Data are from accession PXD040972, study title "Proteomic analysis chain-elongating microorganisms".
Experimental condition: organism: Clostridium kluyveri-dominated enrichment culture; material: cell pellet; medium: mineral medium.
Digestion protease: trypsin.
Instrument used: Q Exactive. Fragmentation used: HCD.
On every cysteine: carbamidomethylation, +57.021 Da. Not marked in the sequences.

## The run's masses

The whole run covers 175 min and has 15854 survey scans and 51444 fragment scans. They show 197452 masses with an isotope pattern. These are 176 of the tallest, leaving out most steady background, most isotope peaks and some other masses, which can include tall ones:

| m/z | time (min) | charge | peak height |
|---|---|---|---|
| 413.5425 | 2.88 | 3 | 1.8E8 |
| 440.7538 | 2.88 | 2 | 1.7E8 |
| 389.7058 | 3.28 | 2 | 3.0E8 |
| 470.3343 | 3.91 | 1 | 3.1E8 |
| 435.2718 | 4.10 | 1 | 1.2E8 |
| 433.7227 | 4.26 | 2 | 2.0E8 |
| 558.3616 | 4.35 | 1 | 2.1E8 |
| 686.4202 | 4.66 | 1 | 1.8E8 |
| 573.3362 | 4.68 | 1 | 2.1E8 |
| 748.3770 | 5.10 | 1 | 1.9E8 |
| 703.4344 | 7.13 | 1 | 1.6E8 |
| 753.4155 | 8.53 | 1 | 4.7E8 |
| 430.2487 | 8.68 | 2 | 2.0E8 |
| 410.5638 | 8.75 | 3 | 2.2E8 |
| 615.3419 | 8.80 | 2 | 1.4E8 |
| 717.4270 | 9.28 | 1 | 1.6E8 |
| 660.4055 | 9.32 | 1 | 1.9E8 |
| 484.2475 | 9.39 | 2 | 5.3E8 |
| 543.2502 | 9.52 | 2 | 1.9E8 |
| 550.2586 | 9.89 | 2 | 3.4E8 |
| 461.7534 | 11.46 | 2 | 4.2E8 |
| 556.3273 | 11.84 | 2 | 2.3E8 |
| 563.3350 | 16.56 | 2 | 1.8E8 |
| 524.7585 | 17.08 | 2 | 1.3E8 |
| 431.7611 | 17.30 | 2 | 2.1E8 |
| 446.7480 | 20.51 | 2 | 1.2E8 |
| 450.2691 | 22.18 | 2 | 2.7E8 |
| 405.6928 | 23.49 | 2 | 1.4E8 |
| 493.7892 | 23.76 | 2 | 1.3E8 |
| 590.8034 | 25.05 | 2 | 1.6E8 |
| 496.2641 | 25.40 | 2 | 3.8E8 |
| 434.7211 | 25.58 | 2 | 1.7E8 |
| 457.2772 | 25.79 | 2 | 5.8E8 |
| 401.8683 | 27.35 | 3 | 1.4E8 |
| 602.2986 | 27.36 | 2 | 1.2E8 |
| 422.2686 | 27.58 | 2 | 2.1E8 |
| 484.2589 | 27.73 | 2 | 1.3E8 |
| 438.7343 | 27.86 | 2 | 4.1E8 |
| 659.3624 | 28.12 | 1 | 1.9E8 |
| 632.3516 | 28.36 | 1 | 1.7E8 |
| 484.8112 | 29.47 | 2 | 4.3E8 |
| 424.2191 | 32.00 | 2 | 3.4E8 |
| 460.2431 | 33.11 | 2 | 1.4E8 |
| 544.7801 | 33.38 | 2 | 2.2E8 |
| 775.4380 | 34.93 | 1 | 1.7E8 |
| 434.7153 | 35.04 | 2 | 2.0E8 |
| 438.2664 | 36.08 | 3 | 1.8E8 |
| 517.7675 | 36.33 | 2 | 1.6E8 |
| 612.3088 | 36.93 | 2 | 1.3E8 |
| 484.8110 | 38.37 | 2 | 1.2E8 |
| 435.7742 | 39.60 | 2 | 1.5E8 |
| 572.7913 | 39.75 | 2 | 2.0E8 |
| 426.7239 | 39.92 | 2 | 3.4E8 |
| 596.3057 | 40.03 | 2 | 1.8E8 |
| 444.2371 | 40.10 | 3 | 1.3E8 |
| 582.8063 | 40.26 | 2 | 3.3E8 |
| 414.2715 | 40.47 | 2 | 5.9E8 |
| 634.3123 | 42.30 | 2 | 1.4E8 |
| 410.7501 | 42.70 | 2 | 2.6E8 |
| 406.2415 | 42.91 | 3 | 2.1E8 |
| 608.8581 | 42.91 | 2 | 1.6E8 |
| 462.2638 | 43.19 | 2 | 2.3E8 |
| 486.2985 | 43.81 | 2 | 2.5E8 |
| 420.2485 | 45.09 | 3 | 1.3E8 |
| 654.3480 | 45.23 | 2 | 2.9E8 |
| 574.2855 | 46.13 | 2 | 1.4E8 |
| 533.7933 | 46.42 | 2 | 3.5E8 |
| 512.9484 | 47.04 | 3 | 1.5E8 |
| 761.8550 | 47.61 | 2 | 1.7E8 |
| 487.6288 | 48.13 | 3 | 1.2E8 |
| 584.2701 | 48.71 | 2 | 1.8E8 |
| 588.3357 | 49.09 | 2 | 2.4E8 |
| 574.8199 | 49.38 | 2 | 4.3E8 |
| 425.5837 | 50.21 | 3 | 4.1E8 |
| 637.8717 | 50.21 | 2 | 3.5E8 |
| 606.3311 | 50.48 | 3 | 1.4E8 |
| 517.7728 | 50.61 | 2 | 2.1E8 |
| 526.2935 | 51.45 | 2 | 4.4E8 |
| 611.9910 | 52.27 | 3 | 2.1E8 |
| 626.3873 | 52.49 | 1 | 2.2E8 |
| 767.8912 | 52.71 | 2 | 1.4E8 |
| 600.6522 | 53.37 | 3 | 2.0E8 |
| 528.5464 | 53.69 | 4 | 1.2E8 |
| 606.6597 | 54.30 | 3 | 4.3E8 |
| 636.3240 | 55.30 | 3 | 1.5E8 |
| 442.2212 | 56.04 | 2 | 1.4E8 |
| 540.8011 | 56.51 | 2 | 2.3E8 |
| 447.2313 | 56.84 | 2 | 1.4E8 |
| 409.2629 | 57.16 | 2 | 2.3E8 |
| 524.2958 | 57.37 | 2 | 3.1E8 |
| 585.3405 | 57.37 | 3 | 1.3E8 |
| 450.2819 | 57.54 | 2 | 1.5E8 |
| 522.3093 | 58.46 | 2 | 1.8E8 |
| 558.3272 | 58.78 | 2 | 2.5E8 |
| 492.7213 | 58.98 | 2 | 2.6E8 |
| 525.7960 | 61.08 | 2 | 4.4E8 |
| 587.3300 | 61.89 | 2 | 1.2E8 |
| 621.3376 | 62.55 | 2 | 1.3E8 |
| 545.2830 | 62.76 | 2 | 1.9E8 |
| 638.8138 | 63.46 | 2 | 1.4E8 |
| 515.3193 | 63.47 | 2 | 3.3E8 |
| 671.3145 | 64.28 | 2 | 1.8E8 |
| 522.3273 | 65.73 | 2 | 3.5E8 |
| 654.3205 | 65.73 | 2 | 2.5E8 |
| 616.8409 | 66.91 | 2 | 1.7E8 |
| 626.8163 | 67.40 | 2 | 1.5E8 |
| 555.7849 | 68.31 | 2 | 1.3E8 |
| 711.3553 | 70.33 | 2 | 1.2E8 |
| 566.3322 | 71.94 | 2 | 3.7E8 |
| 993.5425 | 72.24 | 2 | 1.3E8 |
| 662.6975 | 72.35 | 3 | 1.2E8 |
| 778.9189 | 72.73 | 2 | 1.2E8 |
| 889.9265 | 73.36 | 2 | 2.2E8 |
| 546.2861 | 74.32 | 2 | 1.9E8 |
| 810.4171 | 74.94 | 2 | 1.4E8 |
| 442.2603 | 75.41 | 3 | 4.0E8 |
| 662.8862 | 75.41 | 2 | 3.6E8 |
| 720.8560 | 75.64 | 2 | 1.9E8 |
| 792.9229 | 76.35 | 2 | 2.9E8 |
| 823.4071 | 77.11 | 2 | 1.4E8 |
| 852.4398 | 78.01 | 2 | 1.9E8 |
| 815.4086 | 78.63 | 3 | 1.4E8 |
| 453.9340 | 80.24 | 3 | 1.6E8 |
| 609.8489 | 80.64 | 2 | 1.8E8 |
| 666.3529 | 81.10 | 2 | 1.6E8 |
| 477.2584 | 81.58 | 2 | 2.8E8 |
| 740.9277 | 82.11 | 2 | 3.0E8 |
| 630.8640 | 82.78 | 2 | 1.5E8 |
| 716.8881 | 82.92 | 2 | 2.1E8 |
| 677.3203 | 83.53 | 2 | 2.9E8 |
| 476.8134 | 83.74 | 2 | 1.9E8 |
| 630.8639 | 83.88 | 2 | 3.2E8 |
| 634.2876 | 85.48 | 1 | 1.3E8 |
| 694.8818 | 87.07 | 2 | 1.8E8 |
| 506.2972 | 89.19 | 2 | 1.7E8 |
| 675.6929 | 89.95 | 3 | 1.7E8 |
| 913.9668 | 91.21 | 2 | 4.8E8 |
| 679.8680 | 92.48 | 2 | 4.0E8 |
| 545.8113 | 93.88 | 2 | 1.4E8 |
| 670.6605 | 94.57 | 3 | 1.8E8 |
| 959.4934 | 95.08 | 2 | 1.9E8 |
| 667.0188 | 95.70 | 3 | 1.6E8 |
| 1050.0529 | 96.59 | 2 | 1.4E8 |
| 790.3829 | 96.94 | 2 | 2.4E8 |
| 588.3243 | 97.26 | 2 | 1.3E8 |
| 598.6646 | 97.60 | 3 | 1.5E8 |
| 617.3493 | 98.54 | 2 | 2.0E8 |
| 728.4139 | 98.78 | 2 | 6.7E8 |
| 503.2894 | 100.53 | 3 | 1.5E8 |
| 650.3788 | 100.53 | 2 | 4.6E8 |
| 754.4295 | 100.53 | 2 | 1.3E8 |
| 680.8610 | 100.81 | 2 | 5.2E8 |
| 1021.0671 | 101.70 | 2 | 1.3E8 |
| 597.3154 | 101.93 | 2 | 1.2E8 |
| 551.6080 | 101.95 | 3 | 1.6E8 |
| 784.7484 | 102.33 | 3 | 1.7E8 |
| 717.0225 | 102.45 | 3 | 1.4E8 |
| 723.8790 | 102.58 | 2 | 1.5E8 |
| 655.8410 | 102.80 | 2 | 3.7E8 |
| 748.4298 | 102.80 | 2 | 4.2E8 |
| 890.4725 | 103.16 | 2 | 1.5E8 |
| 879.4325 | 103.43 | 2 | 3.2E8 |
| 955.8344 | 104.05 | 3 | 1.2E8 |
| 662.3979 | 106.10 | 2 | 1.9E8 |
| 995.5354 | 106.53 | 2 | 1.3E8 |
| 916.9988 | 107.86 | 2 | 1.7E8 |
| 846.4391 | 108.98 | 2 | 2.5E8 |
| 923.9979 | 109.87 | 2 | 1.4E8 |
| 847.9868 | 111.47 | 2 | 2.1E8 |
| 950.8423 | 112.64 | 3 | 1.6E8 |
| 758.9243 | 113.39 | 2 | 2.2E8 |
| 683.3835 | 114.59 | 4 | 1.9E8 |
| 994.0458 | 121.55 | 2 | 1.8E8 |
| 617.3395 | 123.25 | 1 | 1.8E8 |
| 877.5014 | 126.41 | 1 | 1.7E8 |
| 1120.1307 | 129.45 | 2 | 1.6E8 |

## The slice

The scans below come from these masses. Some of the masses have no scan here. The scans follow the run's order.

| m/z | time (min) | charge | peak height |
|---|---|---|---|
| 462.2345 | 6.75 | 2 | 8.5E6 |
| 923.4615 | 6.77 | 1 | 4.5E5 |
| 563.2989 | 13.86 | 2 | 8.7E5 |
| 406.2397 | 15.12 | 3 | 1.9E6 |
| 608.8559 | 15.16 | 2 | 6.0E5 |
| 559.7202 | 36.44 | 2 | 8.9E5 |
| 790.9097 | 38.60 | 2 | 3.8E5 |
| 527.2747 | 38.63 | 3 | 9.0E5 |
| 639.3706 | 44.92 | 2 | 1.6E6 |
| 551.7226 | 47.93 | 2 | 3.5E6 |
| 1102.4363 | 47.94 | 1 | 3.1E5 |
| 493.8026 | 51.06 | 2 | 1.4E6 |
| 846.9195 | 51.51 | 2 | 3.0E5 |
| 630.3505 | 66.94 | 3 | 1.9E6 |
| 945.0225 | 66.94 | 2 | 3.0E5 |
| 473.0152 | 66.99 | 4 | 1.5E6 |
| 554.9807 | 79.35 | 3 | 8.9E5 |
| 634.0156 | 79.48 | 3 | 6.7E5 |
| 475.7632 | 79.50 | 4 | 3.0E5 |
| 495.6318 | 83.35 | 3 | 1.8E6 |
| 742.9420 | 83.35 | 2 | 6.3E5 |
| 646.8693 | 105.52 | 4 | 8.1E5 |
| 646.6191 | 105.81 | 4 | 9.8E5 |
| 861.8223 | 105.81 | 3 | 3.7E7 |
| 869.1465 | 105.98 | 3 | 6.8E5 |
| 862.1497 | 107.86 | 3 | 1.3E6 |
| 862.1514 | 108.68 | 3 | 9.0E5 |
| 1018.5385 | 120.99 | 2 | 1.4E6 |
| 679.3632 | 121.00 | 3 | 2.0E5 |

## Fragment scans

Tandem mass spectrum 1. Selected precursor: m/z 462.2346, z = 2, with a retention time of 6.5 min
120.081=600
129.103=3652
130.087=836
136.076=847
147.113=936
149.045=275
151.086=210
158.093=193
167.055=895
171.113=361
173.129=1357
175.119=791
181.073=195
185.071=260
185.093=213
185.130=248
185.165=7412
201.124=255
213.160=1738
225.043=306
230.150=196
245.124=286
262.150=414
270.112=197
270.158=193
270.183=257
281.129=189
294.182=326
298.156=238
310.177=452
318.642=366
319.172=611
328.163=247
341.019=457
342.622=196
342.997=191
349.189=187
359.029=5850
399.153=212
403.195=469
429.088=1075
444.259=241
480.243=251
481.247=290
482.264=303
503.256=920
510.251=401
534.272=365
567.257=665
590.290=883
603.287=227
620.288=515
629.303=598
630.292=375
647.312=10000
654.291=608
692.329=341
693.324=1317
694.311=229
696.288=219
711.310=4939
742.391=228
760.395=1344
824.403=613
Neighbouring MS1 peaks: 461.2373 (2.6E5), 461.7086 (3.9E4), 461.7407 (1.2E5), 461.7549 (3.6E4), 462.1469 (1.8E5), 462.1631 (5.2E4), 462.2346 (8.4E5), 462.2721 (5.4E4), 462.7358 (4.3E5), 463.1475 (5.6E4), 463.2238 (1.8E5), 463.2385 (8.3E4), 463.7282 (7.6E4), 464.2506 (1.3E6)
What each peak is:
y1 +R	175.119
y2 +S	262.150
y5 +GTM[Oxidation]	567.257
y6 +S	654.291
y7 +G	711.310
y8 +L	824.403
b2 +VL	213.160
b3 +G	270.183
y1-NH3	158.093
y2-NH3	245.124
y5-CH4SO	503.256
y6-CH4SO	590.290
y6-H2O 2+	318.642
y7-CH4SO	647.312
y8-CH4SO	760.395
a2	185.165
First choice: VLGSGTM[Oxidation]SR (confidence 99%)

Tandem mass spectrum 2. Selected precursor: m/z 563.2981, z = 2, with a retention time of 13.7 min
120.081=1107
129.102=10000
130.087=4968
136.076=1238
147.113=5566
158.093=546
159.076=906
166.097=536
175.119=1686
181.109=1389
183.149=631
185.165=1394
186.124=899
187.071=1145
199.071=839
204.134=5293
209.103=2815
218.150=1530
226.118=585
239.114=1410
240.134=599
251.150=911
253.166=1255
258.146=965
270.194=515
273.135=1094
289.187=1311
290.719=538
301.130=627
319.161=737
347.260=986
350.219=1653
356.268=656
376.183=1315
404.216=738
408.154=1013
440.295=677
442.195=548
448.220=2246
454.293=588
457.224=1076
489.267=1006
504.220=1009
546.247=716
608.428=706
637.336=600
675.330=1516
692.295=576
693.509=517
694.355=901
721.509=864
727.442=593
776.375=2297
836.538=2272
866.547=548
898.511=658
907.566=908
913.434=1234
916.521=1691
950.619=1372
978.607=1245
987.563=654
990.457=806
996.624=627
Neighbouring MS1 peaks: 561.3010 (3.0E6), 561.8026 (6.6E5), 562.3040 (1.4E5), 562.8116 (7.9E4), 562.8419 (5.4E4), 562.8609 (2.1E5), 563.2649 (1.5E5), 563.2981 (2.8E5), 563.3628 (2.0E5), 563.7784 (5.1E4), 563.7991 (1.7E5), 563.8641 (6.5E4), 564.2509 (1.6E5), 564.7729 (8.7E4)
What each peak is:
y1 +K	147.113
y2 +G	204.134
y3 +D	319.161
y4 +G	376.183
y5 +I	489.267
y7 +GE	675.330
y8 +T	776.375
y9 +H	913.434
y9 2+	457.224
b3 +VLH	350.219
b6 +TGE	637.336
y1-H2O	129.102
y1-NH3	130.087
y2-H2O	186.124
y9-H2O 2+	448.220
a2	185.165
First choice: VLHTGEIGDGK (confidence 99%)
Apparently also in the isolation window: IRKPLIDAAK/2 at m/z 562.86, with y2 218.150, b2 270.194, y3 289.187, y4 404.216, b5 608.428, b6 721.509, b7 836.538, b8 907.566, b9 978.607

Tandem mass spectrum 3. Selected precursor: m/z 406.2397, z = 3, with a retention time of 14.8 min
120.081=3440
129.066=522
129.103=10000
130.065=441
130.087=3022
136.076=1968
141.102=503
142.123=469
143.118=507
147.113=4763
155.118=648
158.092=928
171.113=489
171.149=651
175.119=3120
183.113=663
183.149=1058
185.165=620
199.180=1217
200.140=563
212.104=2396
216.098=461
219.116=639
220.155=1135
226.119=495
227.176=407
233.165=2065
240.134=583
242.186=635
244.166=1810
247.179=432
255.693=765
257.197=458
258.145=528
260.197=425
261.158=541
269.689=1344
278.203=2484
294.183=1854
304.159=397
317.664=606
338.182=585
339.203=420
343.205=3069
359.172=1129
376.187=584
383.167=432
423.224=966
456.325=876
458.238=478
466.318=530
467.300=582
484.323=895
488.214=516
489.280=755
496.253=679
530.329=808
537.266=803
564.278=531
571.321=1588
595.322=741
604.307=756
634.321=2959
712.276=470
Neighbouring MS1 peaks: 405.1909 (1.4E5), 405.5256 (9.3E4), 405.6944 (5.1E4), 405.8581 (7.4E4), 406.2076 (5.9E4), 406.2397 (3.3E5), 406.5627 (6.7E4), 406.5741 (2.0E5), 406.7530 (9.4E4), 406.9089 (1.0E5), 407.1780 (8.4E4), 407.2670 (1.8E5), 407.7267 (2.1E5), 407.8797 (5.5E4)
What each peak is:
y1 +K	147.113
y3 +FE	423.224
y4 +N	537.266
y5 +P	634.321
y5 2+	317.664
b2 +KK	257.197
b2 2+	129.103
b4 +QV	484.323
y1-NH3	130.087
y2-H2O	258.145
b4-H2O	466.318
b4-NH3	467.300
PNF internal	359.172
VPNF internal	458.238
PNFE internal	488.214
imm. F	120.081
First choice: KKQVVPNFEK (confidence 99%)

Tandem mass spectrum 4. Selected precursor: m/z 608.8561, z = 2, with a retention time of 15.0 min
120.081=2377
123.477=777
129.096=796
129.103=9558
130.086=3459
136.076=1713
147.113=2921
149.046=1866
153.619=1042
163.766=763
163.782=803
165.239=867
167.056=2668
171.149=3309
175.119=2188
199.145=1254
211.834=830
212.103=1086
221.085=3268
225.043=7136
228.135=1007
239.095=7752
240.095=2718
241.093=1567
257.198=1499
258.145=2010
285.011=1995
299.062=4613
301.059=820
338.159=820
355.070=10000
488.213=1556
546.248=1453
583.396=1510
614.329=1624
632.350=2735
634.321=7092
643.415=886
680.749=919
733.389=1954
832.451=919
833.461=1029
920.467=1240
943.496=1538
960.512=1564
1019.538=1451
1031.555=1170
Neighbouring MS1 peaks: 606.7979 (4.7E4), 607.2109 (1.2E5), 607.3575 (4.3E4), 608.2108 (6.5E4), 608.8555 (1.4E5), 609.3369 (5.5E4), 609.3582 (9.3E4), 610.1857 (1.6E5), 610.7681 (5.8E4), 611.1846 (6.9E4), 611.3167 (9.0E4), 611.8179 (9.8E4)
Same neutral mass as scan 3, in a different charge state and at about the same time. Recurring here: scan 3's b2, y1 and y5.
What each peak is:
y1 +K	147.113
y5	634.321
y6 +V	733.389
y7 +V	832.451
y8 +Q	960.512
b2 +KK	257.198
b5 +QVV	583.396
y1-H2O	129.103
y1-NH3	130.086
y2-H2O	258.145
y8-NH3	943.496
PNFE internal	488.213
imm. F	120.081
First choice: KKQVVPNFEK (confidence 99%)

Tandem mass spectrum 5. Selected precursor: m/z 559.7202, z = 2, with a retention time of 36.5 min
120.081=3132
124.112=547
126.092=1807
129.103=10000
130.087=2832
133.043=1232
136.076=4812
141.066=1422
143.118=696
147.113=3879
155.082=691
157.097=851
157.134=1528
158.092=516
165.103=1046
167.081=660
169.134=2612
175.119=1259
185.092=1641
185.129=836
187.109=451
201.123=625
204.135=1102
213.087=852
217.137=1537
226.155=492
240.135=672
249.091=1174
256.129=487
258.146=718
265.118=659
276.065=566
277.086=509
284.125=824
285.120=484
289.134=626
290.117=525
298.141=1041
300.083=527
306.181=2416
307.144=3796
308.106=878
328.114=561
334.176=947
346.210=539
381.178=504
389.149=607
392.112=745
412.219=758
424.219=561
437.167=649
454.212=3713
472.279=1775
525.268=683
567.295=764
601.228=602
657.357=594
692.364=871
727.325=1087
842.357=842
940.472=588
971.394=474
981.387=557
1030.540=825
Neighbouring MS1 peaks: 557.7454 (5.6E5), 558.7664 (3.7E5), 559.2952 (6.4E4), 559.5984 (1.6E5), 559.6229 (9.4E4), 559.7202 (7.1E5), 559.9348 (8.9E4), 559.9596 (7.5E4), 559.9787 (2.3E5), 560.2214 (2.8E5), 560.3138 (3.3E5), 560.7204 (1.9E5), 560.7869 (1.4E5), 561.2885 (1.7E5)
What each peak is:
y1 +K	147.113
y2 +C	307.144
y3 +F	454.212
y4 +I	567.295
y5 +C	727.325
y6 +D	842.357
y7 +E	971.394
b2 +M[Oxidation]E	277.086
b3 +D	392.112
y1-H2O	129.103
y1-NH3	130.087
y2-H2O	289.134
y2-NH3	290.117
b2-CH4SO	213.087
b3-CH4SO	328.114
b5-CH4SO	601.228
a2	249.091
DCI internal	389.149
imm. F	120.081
imm. C(cam)	133.043
First choice: M[Oxidation]EDCIFCK (confidence 99%)

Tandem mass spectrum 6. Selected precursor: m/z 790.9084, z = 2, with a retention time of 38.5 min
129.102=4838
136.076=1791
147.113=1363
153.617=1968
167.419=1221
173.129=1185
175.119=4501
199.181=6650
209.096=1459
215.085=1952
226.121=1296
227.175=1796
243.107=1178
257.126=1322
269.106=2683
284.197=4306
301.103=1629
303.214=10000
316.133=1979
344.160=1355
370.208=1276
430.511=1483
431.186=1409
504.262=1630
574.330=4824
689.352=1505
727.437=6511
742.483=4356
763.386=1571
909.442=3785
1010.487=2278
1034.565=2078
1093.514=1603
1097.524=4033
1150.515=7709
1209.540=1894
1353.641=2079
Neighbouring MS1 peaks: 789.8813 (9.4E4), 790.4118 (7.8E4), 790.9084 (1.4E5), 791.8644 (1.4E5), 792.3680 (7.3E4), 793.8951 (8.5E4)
What each peak is:
y1 +R	175.119
y2 +K	303.214
y5 +GVD	574.330
y6 +D	689.352
y8 +GY	909.442
y9 +T	1010.487
y10 +S	1097.524
y13 +GAQ	1353.641
b2 +IL	227.175
b3 +G	284.197
a2	199.181
GAQ internal	257.126
LGAQ internal	370.208
imm. Y	136.076
First choice: ILGAQSTGYDGVDKR as its M+1 isotope (confidence 99%)

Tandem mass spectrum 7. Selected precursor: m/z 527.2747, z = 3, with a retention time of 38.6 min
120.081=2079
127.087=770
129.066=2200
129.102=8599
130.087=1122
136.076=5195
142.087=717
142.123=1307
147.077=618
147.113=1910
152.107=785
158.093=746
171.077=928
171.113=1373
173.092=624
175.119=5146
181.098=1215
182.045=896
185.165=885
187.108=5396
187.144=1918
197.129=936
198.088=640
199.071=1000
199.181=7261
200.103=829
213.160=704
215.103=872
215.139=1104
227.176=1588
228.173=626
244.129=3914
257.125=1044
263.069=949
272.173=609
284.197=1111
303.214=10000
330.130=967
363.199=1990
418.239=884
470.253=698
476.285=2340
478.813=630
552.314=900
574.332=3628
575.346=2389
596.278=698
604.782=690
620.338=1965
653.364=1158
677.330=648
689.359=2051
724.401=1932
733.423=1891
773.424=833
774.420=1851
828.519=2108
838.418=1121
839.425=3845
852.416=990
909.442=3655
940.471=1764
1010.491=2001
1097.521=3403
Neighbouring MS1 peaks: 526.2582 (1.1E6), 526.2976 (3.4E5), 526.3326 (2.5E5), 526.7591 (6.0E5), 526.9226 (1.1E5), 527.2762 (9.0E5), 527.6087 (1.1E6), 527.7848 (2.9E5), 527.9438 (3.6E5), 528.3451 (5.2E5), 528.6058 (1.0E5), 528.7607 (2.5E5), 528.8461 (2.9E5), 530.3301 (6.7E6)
What each peak is:
y1 +R	175.119
y2 +K	303.214
y3 +D	418.239
y5 +GV	574.332
y6 +D	689.359
y7 +Y	852.416
y8 +G	909.442
y9 +T	1010.491
y10 +S	1097.521
y13 2+ +GAQ	677.330
b2 +IL	227.176
b3 +G	284.197
y1-NH3	158.093
y11-NH3 2+	604.782
b6-H2O	552.314
b7-H2O	653.364
a2	199.181
GA internal	129.066
LG internal	171.113
VD-CO internal	187.108
AQ internal	200.103
VD internal	215.103
DK internal	244.129
GAQ internal	257.125
imm. Y	136.076
First choice: ILGAQSTGYDGVDKR (confidence 99%)

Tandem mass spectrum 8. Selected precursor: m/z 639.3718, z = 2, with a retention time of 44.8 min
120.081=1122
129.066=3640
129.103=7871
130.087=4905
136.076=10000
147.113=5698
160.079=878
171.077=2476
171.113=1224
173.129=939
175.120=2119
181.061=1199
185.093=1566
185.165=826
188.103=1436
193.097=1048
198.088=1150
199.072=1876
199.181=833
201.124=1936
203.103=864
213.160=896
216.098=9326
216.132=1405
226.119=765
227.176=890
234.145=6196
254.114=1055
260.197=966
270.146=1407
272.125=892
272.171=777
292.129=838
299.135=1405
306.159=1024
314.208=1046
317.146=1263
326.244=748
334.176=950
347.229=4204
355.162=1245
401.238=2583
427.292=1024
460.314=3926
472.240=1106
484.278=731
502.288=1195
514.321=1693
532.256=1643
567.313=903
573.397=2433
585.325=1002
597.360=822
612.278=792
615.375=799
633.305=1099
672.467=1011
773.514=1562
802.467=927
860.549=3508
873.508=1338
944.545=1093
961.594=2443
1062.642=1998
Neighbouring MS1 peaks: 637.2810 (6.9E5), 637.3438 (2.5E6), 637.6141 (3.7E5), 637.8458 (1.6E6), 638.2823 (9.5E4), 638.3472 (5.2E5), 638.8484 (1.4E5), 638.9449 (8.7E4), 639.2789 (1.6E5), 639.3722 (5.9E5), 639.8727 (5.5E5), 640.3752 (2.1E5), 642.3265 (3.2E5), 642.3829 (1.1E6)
What each peak is:
y1 +K	147.113
y2 +S	234.145
y3 +I	347.229
y4 +I	460.314
y5 +I	573.397
y6 +V	672.467
y7 +T	773.514
y8 +S	860.549
y9 +T	961.594
y10 +T	1062.642
b2 +TN	216.098
b3 +T	317.146
y1-H2O	129.103
y1-NH3	130.087
y2-H2O	216.132
b2-H2O	198.088
b2-NH3	199.072
b3-H2O	299.135
a2	188.103
TV-CO internal	173.129
TT-H2O internal	185.093
VI-CO internal	185.165
II-CO internal	199.181
TV internal	201.124
TT internal	203.103
VI internal	213.160
II internal	227.176
TVI internal	314.208
VII internal	326.244
STVI internal	401.238
TVII internal	427.292
First choice: TNTTSTVIIISK (confidence 99%)
Apparently also in the isolation window: IGYAAADKDIIK/2 at m/z 639.36, with b2 171.113, y2 260.197, b3 334.176, y7 802.467, y8 873.508, y9 944.545

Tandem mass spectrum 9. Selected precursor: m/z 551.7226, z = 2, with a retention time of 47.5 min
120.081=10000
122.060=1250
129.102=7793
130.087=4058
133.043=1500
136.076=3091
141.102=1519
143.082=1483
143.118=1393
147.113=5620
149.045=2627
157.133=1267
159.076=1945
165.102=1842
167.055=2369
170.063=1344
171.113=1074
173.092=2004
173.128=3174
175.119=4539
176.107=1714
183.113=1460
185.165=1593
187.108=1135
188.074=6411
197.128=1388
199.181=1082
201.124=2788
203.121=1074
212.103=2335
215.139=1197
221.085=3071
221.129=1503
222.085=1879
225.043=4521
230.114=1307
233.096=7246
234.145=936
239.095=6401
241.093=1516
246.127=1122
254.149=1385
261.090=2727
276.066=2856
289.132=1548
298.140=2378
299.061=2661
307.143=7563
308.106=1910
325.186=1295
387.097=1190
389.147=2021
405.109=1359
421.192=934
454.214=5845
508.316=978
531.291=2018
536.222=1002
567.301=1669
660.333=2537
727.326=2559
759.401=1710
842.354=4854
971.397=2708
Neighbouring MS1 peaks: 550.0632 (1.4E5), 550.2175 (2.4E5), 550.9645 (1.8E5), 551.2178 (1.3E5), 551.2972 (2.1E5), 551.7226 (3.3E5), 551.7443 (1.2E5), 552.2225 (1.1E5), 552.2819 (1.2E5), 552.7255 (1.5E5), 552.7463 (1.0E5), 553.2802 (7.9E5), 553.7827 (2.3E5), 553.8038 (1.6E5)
Compared with scan 5, the neutral mass is about 16.00 Da lighter. Recurring here: that scan's y1, y2, y3, y4, y5, y6 and y7. Shifted by that mass: that scan's b2 to 261.090.
What each peak is:
y1 +K	147.113
y2 +C	307.143
y3 +F	454.214
y4 +I	567.301
y5 +C	727.326
y6 +D	842.354
y7 +E	971.397
b2 +ME	261.090
y1-H2O	129.102
y1-NH3	130.087
y2-H2O	289.132
a2	233.096
EDC-H2O internal	387.097
DCI internal	389.147
EDC internal	405.109
CIF internal	421.192
DCIF internal	536.222
imm. F	120.081
imm. C(cam)	133.043
First choice: MEDCIFCK (confidence 99%)

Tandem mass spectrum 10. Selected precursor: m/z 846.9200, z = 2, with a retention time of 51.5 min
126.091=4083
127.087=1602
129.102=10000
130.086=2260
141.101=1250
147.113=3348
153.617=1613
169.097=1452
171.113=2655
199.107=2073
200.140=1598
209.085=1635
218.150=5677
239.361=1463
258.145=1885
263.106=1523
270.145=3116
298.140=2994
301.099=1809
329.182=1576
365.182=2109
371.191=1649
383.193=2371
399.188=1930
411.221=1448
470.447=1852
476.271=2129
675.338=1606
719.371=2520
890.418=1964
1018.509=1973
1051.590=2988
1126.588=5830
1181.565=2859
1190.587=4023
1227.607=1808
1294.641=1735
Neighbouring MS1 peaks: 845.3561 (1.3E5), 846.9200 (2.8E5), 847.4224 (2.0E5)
What each peak is:
y1 +K	147.113
y2 +A	218.150
y8	890.418
y9 +K	1018.509
y10 +Y	1181.565
y11 +I	1294.641
b2 +TP	199.107
b3 +A	270.145
b4 +E	399.188
b6 +IY	675.338
y1-H2O	129.102
y1-NH3	130.086
y2-H2O	200.140
y3-H2O	329.182
a2	171.113
a4	371.191
PAE internal	298.140
PAEI internal	411.221
First choice: TPAEIYKEGDEIEAK (confidence 99%)

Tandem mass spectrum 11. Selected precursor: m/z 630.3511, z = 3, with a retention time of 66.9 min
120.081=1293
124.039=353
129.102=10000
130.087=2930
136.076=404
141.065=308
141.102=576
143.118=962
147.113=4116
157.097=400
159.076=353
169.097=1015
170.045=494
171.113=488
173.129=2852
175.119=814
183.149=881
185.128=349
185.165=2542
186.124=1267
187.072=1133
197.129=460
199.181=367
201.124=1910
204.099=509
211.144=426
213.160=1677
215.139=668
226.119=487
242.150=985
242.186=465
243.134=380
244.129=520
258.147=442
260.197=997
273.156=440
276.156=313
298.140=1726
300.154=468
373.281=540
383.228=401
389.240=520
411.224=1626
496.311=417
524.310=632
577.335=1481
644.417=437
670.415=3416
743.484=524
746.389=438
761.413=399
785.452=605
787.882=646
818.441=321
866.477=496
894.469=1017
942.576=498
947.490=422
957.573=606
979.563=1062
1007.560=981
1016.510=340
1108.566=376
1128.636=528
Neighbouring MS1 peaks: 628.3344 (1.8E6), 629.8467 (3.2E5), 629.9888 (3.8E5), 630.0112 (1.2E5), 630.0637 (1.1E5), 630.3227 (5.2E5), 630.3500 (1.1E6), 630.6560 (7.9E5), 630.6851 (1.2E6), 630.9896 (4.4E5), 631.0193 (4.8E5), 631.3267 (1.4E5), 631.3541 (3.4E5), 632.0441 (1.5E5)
What each peak is:
y1 +K	147.113
y2 +L	260.197
y3 +L	373.281
y6 +PAE	670.415
y11	1128.636
y14 2+ +DTF	746.389
b2 +VG	157.097
b7	761.413
b8 +G	818.441
b9 +E	947.490
y1-NH3	130.087
b10-H2O	1016.510
a2	129.102
a3	242.186
PA-CO internal	141.102
GI-CO internal	143.118
GE-CO internal	159.076
PA internal	169.097
GI internal	171.113
GK internal	186.124
GE internal	187.072
EL-CO internal	215.139
EL internal	243.134
KD internal	244.129
SGK internal	273.156
PAE internal	298.140
PAEL internal	411.224
PAELL internal	524.310
imm. F	120.081
First choice: VGIKDTFGESGKPAELLK (confidence 99%)

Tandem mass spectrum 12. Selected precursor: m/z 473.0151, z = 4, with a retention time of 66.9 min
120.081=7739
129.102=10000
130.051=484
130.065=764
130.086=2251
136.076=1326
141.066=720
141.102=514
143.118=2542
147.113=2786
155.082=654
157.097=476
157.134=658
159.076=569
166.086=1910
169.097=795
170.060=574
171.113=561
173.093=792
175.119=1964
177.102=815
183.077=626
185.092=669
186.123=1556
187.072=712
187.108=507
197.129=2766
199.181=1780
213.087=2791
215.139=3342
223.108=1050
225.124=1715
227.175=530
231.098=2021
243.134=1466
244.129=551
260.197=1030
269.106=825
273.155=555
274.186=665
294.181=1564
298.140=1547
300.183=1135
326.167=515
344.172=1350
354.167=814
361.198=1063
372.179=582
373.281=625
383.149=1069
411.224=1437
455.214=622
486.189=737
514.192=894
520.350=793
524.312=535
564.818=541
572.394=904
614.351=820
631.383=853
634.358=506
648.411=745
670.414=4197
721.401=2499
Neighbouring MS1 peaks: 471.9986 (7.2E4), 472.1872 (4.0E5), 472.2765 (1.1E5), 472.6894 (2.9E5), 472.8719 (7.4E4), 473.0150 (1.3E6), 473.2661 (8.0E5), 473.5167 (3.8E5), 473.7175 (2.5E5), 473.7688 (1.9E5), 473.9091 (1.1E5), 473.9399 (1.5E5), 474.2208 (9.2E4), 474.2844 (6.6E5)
The same neutral mass as scan 11, at another charge and at about the same time. Shared peaks include scan 11's b2, y1, y2, y3 and y6.
What each peak is:
y1 +K	147.113
y2 +L	260.197
y3 +L	373.281
y6 +PAE	670.414
y11 2+	564.818
b2 +VG	157.097
b6	614.351
y1-NH3	130.086
a2	129.102
SGK internal	273.155
PAE internal	298.140
PAEL internal	411.224
PAELL internal	524.312
imm. F	120.081
First choice: VGIKDTFGESGKPAELLK (confidence 90%)

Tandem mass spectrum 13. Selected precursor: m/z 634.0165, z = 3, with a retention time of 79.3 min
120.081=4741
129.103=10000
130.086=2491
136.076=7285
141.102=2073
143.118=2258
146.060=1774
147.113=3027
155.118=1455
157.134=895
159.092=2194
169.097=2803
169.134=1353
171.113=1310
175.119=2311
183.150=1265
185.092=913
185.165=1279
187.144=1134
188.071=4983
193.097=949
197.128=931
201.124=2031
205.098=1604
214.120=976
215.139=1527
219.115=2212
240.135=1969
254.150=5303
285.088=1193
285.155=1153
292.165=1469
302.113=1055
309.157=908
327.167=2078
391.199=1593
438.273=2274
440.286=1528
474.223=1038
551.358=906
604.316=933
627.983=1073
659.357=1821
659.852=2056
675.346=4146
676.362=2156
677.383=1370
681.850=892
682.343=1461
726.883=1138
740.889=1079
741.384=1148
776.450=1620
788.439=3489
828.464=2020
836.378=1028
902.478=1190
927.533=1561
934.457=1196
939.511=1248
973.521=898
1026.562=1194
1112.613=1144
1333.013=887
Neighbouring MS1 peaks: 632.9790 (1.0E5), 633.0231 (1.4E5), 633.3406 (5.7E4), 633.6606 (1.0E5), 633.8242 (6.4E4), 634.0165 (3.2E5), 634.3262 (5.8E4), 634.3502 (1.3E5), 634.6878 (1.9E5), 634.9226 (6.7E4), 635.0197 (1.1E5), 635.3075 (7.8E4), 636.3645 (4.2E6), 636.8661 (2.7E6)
What each peak is:
y1 +K	147.113
y3 +YK	438.273
y4 +I	551.358
y6 +NY	828.464
y7 +V	927.533
y9 +NA	1112.613
y12 2+ +GAI	677.383
b6	604.316
b7 +A	675.346
b8 +I	788.439
b9 +N	902.478
b10 +A	973.521
y1-H2O	129.103
y1-NH3	130.086
NAV internal	285.155
NYI internal	391.199
imm. F	120.081
imm. Y	136.076
First choice: KAFAEGAINAVNYIYKK (confidence 99%)

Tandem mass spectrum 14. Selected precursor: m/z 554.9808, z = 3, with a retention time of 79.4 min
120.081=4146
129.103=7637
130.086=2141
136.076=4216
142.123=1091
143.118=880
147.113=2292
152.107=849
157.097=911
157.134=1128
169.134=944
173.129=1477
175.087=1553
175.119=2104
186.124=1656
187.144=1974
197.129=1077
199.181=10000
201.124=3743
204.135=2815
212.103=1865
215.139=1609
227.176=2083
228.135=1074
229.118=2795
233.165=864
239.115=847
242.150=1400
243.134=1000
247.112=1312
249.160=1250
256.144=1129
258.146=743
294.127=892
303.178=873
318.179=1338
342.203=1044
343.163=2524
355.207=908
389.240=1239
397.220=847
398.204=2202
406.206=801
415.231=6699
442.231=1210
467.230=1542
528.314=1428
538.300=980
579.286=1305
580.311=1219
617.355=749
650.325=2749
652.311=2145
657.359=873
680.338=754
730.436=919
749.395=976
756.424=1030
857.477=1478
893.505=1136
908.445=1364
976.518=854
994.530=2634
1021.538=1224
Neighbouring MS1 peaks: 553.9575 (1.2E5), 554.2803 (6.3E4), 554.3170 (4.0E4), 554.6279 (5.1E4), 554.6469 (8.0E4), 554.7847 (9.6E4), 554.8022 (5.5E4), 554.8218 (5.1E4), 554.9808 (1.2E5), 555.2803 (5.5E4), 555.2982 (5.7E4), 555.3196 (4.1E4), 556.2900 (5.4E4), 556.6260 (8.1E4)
What each peak is:
y1 +K	147.113
y2 +G	204.135
y3 +N	318.179
y4 +P	415.231
y5 +L	528.314
y6 +E	657.359
y7 +V	756.424
y8 +T	857.477
y9 +H	994.530
b2 +II	227.176
b3 +D	342.203
y1-H2O	129.103
y1-NH3	130.086
y2-H2O	186.124
y4-H2O	397.220
y4-NH3	398.204
y5-NH3 2+	256.144
y9-H2O	976.518
y10-H2O 2+	538.300
a2	199.181
DLN internal	343.163
DLNV internal	442.231
First choice: IIDLNVHTVELPNGK as its M+1 isotope (confidence 99%)

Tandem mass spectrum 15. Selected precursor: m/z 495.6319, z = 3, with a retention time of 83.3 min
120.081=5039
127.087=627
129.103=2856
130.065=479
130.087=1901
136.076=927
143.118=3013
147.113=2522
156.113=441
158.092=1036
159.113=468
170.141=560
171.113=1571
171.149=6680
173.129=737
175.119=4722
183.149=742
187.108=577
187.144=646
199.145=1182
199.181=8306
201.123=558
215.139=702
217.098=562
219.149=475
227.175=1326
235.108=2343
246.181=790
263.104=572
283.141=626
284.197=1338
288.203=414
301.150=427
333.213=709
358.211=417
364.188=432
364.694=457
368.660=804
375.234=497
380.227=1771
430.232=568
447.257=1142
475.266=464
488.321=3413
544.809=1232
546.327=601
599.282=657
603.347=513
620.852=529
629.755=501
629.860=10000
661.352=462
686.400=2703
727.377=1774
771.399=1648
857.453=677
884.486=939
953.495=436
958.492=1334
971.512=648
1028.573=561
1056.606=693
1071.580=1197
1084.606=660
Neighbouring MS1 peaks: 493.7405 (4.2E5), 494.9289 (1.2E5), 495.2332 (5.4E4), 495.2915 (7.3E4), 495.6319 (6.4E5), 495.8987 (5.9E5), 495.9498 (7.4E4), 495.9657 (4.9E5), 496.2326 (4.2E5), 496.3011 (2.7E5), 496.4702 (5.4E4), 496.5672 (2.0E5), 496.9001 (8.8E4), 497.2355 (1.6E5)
What each peak is:
y1 +R	175.119
y2 +I	288.203
y3 +S	375.234
y4 +I	488.321
y5 +D	603.347
y6 2+ +R	380.227
y9 2+ +LTD	544.809
y11 2+ +GI	629.860
y12 2+ +I	686.400
b2 +II	227.175
b3 +G	284.197
y1-NH3	158.092
y3-NH3	358.211
y7-NH3	857.453
y8-NH3	958.492
y9-NH3	1071.580
y11-H2O 2+	620.852
a2	199.181
IG-CO internal	143.118
IG internal	171.113
IS-CO internal	173.129
LT-CO internal	187.144
IS internal	201.123
LT internal	215.139
First choice: IIGILTDRDISIR (confidence 99%)

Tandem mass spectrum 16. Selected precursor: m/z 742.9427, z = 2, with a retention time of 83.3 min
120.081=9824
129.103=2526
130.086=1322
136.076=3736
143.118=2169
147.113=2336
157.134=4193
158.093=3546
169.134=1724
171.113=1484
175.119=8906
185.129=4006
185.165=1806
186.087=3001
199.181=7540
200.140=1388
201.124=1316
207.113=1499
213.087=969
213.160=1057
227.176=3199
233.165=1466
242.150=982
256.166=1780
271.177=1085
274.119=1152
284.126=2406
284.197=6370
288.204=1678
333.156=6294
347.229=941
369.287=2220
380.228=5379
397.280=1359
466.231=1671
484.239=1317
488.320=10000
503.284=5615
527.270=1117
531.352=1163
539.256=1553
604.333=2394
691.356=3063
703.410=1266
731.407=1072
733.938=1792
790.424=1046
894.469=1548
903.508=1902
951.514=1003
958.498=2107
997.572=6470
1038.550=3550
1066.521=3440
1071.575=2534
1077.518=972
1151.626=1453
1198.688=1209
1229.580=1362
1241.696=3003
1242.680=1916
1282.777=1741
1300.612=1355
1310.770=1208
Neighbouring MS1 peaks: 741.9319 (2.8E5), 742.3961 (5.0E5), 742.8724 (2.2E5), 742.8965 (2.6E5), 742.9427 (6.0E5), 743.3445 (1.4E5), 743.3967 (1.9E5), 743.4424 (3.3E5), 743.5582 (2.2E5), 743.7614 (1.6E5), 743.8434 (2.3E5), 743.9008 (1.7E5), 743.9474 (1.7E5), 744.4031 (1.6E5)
Same neutral mass as scan 15, in a different charge state and at about the same time. The peaks in common include scan 15's b2, b3, y1, y2, y4 and y6 2+.
What each peak is:
y1 +R	175.119
y2 +I	288.204
y4 +IS	488.320
y6 2+ +RD	380.228
b2 +II	227.176
b3 +G	284.197
b4 +I	397.280
b9	997.572
b12 +ISI	1310.770
y1-NH3	158.093
y2-NH3	271.177
y8-NH3	958.498
y9-NH3	1071.575
y11-NH3	1241.696
a2	199.181
a4	369.287
a12	1282.777
precursor-H2O 2+	733.938
First choice: IIGILTDRDISIR (confidence 99%)

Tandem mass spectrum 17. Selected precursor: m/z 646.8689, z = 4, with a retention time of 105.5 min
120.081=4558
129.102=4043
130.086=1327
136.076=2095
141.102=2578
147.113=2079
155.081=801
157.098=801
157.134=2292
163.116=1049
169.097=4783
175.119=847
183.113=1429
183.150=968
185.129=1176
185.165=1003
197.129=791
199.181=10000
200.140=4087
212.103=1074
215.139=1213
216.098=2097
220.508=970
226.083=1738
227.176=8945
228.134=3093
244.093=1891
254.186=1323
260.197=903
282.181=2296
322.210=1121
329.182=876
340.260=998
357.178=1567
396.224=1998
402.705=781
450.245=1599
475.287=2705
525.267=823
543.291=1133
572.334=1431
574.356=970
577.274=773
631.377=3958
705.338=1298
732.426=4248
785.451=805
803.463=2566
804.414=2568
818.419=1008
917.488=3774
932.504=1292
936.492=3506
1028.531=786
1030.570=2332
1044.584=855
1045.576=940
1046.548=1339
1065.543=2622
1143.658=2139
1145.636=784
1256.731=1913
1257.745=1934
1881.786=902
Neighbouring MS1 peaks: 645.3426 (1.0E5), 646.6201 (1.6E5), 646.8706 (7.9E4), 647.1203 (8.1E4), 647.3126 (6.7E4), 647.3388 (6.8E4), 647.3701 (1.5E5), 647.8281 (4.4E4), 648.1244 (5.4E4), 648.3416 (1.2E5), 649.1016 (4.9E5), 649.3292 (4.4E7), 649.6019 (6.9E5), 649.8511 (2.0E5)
What each peak is:
y1 +K	147.113
y2 +L	260.197
y4 +SQ	475.287
y5 +V	574.356
y6 +G	631.377
y7 +T	732.426
y8 +A	803.463
y9 +E	932.504
y10 +N	1046.548
b2 +LL	227.176
b3 +L	340.260
b9	1044.584
b10 +V	1143.658
b10 2+	572.334
b11 +I	1256.731
y1-H2O	129.102
y1-NH3	130.086
y8-H2O	785.451
y10-H2O	1028.531
a2	199.181
PA-CO internal	141.102
GV internal	157.098
AI-CO internal	157.134
PA internal	169.097
AI internal	185.129
QV-CO internal	200.140
PN internal	212.103
SQ internal	216.098
NE-H2O internal	226.083
QV internal	228.134
NE internal	244.093
IPA internal	282.181
SQL internal	329.182
EQV internal	357.178
PAIN internal	396.224
PAINE internal	525.267
PNVHE internal	577.274
b11 isotope	1257.745
First choice: LLLPNVHEQVIPAINEATGVSQLK as its M+1 isotope (confidence 99%)

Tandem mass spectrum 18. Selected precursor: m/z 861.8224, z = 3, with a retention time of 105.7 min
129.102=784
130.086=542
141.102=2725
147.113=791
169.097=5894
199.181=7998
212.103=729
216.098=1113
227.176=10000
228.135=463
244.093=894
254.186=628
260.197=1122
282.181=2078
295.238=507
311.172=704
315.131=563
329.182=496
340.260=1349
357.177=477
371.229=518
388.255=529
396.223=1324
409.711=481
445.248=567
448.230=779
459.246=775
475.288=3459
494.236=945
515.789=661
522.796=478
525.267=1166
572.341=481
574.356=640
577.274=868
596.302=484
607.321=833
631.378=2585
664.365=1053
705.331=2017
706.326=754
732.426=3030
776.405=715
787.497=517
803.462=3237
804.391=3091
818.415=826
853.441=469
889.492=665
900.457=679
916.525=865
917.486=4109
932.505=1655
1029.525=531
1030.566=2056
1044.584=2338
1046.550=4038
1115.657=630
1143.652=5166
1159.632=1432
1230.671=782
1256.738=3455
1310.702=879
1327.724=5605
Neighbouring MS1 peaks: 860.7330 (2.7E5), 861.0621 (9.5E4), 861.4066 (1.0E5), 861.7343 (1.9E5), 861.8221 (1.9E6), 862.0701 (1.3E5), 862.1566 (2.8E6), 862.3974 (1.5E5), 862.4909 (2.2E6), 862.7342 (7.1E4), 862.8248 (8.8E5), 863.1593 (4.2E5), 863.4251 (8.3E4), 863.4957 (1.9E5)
What each peak is:
y1 +K	147.113
y2 +L	260.197
y3 +Q	388.255
y4 +S	475.288
y5 +V	574.356
y6 +G	631.378
y7 +T	732.426
y8 +A	803.462
y9 +E	932.505
y10 +N	1046.550
y11 +I	1159.632
y12 +A	1230.671
y13 +P	1327.724
y13 2+	664.365
b2 +LL	227.176
b3 +L	340.260
b8	916.525
b9 +Q	1044.584
b9 2+	522.796
b10 +V	1143.652
b11 +I	1256.738
y1-H2O	129.102
y1-NH3	130.086
y3-NH3	371.229
y10-NH3	1029.525
y12-NH3 2+	607.321
y13-NH3	1310.702
a2	199.181
a10	1115.657
PA-CO internal	141.102
PA internal	169.097
PN internal	212.103
SQ internal	216.098
QV internal	228.135
NE internal	244.093
IPA internal	282.181
PNV internal	311.172
NEA internal	315.131
SQL internal	329.182
EQV internal	357.177
PAIN internal	396.223
PNVH internal	448.230
VHEQ internal	494.236
PAINE internal	525.267
PNVHE internal	577.274
PAINEA internal	596.302
PNVHEQ internal	705.331
First choice: LLLPNVHEQVIPAINEATGVSQLK (confidence 99%)

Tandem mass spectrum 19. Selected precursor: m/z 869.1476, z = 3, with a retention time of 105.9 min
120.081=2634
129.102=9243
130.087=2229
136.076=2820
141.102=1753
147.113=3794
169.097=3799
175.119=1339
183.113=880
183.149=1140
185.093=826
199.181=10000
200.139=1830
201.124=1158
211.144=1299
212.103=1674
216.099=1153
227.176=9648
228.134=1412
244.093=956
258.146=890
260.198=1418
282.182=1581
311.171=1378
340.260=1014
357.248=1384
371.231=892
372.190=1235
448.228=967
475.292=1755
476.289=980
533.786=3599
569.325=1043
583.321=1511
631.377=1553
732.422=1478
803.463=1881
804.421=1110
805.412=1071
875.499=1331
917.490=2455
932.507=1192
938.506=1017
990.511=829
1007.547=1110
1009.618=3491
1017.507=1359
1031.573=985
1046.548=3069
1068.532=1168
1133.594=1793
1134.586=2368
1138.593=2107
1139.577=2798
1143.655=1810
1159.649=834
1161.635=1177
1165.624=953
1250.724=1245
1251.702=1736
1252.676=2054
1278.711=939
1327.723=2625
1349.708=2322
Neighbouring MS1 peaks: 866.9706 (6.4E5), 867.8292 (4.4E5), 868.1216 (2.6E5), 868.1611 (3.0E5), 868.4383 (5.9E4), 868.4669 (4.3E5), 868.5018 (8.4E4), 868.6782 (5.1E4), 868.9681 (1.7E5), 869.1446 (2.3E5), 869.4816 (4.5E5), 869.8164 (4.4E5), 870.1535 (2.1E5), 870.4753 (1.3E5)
Relative to scan 18, this peptide measures about 21.98 Da heavier. Recurring here: scan 18's y2, y4, y6, y7, y8, y9, y10 and y13. Moved by the same mass, divided by the ion's charge: scan 18's b8 to 938.506, b9 2+ to 533.786, b10 to 1165.624, b11 to 1278.711.
What each peak is:
y1 +K	147.113
y2 +L	260.198
y4 +SQ	475.292
y6 +GV	631.377
y7 +T	732.422
y8 +A	803.463
y9 +E	932.507
y10 +N	1046.548
y13 +PAI	1327.723
y21 2+	1133.594
b2 +LL	227.176
b3 +L	340.260
b8	938.506
b9 2+ +Q	533.786
b10 +V	1165.624
b10 2+	583.321
b11 +I	1278.711
y1-H2O	129.102
y1-NH3	130.087
y3-NH3	371.231
b19-H2O 2+	1007.547
a2	199.181
a11	1250.724
PA-CO internal	141.102
PA internal	169.097
LP-CO internal	183.149
QV-CO internal	200.139
LP internal	211.144
PN internal	212.103
SQ internal	216.099
QV internal	228.134
NE internal	244.093
TGV internal	258.146
IPA internal	282.182
PNV internal	311.171
GVSQ internal	372.190
PNVH internal	448.228
First choice: LLLPNVHEQVIPAINEATGVSQLK and a sodium ion in place of a proton (+21.982 Da), position not fixed by the fragments (confidence 90%)

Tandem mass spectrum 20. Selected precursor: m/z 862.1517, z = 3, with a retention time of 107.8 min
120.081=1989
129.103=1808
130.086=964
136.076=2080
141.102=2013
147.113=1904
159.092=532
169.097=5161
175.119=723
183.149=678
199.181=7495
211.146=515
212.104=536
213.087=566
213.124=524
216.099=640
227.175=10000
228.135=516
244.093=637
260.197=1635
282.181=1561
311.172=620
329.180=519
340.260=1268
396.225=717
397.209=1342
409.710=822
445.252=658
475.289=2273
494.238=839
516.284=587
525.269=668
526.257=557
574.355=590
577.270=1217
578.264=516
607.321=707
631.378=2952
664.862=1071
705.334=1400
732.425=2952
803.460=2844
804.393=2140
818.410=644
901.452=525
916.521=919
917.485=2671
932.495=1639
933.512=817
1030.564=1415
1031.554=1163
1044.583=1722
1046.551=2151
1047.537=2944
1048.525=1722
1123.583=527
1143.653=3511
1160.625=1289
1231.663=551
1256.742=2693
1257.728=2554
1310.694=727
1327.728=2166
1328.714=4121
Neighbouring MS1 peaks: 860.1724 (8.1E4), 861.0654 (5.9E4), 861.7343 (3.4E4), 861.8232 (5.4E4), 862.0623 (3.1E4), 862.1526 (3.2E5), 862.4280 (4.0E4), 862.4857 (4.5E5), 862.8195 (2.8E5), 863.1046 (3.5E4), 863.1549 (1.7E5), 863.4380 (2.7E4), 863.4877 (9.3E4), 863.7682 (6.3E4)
Compared with scan 18, the neutral mass is about 0.99 Da heavier. Recurring here: that scan's y1, y2, y4, y5, y6, y7, y8 and y9. Shifted by that mass, divided by the ion's charge: scan 18's y10 to 1047.537, y11 to 1160.625, y12 to 1231.663, y13 to 1328.714, y13 2+ to 664.862.
What each peak is:
y1 +K	147.113
y2 +L	260.197
y4 +SQ	475.289
y5 +V	574.355
y6 +G	631.378
y7 +T	732.425
y8 +A	803.460
y9 +E	932.495
y10 +N[Deamidated]	1047.537
y11 +I	1160.625
y12 +A	1231.663
y13 +P	1328.714
y13 2+	664.862
b2 +LL	227.175
b3 +L	340.260
b8	916.521
b9 +Q	1044.583
b10 +V	1143.653
b11 +I	1256.742
y1-H2O	129.103
y1-NH3	130.086
y12-H2O 2+	607.321
y13-H2O	1310.694
a2	199.181
PA-CO internal	141.102
PA internal	169.097
LP-CO internal	183.149
LP internal	211.146
PN internal	212.104
SQ internal	216.099
QV internal	228.135
IPA internal	282.181
PNV internal	311.172
SQL internal	329.180
PAIN[Deamidated] internal	397.209
VHEQ internal	494.238
PNVHE internal	577.270
PNVHEQ internal	705.334
First choice: LLLPNVHEQVIPAIN[Deamidated]EATGVSQLK (confidence 98%)

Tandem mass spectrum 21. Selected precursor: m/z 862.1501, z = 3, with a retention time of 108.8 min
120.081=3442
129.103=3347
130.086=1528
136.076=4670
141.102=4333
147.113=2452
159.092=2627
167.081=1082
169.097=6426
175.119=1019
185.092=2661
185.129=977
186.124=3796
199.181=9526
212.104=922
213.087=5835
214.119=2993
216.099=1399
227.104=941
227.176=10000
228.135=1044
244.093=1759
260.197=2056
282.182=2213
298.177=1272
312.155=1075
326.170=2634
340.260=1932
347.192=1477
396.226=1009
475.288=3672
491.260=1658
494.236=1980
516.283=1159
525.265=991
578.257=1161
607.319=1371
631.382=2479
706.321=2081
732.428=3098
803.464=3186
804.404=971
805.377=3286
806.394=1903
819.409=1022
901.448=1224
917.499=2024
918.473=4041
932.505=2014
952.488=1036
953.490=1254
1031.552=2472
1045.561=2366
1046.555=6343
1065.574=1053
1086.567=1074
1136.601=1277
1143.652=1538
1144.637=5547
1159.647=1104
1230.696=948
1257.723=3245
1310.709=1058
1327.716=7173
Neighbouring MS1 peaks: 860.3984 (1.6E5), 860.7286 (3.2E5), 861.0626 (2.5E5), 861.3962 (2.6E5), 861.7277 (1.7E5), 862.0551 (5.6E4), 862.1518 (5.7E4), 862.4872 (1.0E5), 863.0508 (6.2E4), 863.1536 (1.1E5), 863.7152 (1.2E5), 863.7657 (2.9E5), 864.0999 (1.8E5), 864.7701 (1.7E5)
Same precursor as scan 20. A modification may sit on another residue here, which would move the fragments between the two sites. The peaks in common include that scan's b3, y1, y2, y4, y6, y7, y8 and y9.
What each peak is:
y1 +K	147.113
y2 +L	260.197
y4 +SQ	475.288
y6 +GV	631.382
y7 +T	732.428
y8 +A	803.464
y9 +E	932.505
y10 +N	1046.555
y13 +PAI	1327.716
b2 +LL	227.176
b3 +L	340.260
b9	1045.561
b10 +V	1144.637
b11 +I	1257.723
y1-H2O	129.103
y1-NH3	130.086
y20-H2O 2+	1065.574
a2	199.181
PA-CO internal	141.102
PA internal	169.097
PN[Deamidated]-CO internal	185.092
AI internal	185.129
PN[Deamidated] internal	213.087
SQ internal	216.099
QV internal	228.135
NE internal	244.093
IPA internal	282.182
PN[Deamidated]V internal	312.155
LPN[Deamidated] internal	326.170
PAIN internal	396.226
VHEQ internal	494.236
PAINE internal	525.265
PN[Deamidated]VHE internal	578.257
PN[Deamidated]VHEQ internal	706.321
First choice: LLLPN[Deamidated]VHEQVIPAINEATGVSQLK (confidence 90%)

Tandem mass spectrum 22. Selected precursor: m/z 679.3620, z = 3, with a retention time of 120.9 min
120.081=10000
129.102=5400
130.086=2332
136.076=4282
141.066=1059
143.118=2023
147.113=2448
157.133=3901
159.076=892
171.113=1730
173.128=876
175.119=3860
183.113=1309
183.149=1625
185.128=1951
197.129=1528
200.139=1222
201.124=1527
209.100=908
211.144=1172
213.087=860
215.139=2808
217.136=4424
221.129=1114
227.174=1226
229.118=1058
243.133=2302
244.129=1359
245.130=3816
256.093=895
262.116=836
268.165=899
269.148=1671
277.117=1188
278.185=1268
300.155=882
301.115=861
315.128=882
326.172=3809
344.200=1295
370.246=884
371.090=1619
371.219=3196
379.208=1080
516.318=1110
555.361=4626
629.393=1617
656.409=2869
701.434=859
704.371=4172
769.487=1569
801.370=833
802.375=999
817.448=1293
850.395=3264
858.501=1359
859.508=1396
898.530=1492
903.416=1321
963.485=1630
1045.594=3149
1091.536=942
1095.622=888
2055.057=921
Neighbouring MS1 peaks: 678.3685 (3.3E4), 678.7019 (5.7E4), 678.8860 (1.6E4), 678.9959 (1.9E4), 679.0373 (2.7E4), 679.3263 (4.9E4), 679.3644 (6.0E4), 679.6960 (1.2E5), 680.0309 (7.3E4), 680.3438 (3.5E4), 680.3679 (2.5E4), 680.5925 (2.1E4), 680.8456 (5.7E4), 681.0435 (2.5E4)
What each peak is:
y1 +R	175.119
y5	555.361
y5 2+	278.185
y6 +T	656.409
y7 +I	769.487
y8 +E	898.530
y9 +F	1045.594
b2 +ML	245.130
b3 +V	344.200
a2	217.136
PIG internal	268.165
imm. F	120.081
imm. Y	136.076
First choice: MLVLCNPYFEITPIGIR (confidence 99%)

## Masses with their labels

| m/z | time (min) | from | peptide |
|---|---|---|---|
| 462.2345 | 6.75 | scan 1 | VLGSGTM[Oxidation]SR |
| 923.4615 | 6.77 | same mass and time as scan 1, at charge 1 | VLGSGTM[Oxidation]SR |
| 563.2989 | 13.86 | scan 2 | VLHTGEIGDGK |
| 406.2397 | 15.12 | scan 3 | KKQVVPNFEK |
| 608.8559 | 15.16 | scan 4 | KKQVVPNFEK |
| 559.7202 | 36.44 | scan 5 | M[Oxidation]EDCIFCK |
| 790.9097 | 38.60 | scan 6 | ILGAQSTGYDGVDKR as its M+1 isotope |
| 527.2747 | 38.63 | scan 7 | ILGAQSTGYDGVDKR |
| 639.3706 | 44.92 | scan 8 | TNTTSTVIIISK |
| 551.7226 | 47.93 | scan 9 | MEDCIFCK |
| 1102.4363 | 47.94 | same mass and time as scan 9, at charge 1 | MEDCIFCK |
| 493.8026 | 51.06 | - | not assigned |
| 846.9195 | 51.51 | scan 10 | TPAEIYKEGDEIEAK |
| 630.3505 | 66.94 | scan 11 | VGIKDTFGESGKPAELLK |
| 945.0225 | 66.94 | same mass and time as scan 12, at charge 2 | VGIKDTFGESGKPAELLK |
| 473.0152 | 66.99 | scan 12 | VGIKDTFGESGKPAELLK |
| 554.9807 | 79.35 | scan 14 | IIDLNVHTVELPNGK as its M+1 isotope |
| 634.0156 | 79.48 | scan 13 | KAFAEGAINAVNYIYKK |
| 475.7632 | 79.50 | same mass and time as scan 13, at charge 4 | KAFAEGAINAVNYIYKK |
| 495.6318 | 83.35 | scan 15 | IIGILTDRDISIR |
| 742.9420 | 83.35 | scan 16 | IIGILTDRDISIR |
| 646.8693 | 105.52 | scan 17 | LLLPNVHEQVIPAINEATGVSQLK as its M+1 isotope |
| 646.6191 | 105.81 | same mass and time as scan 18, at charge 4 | LLLPNVHEQVIPAINEATGVSQLK |
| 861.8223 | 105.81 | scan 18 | LLLPNVHEQVIPAINEATGVSQLK |
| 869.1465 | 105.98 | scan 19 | LLLPNVHEQVIPAINEATGVSQLK plus a sodium ion in place of a proton (+21.982 Da), site not determined |
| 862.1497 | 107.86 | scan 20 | LLLPNVHEQVIPAIN[Deamidated]EATGVSQLK |
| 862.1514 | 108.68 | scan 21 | LLLPN[Deamidated]VHEQVIPAINEATGVSQLK |
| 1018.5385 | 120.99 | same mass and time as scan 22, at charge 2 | MLVLCNPYFEITPIGIR |
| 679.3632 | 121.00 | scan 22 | MLVLCNPYFEITPIGIR |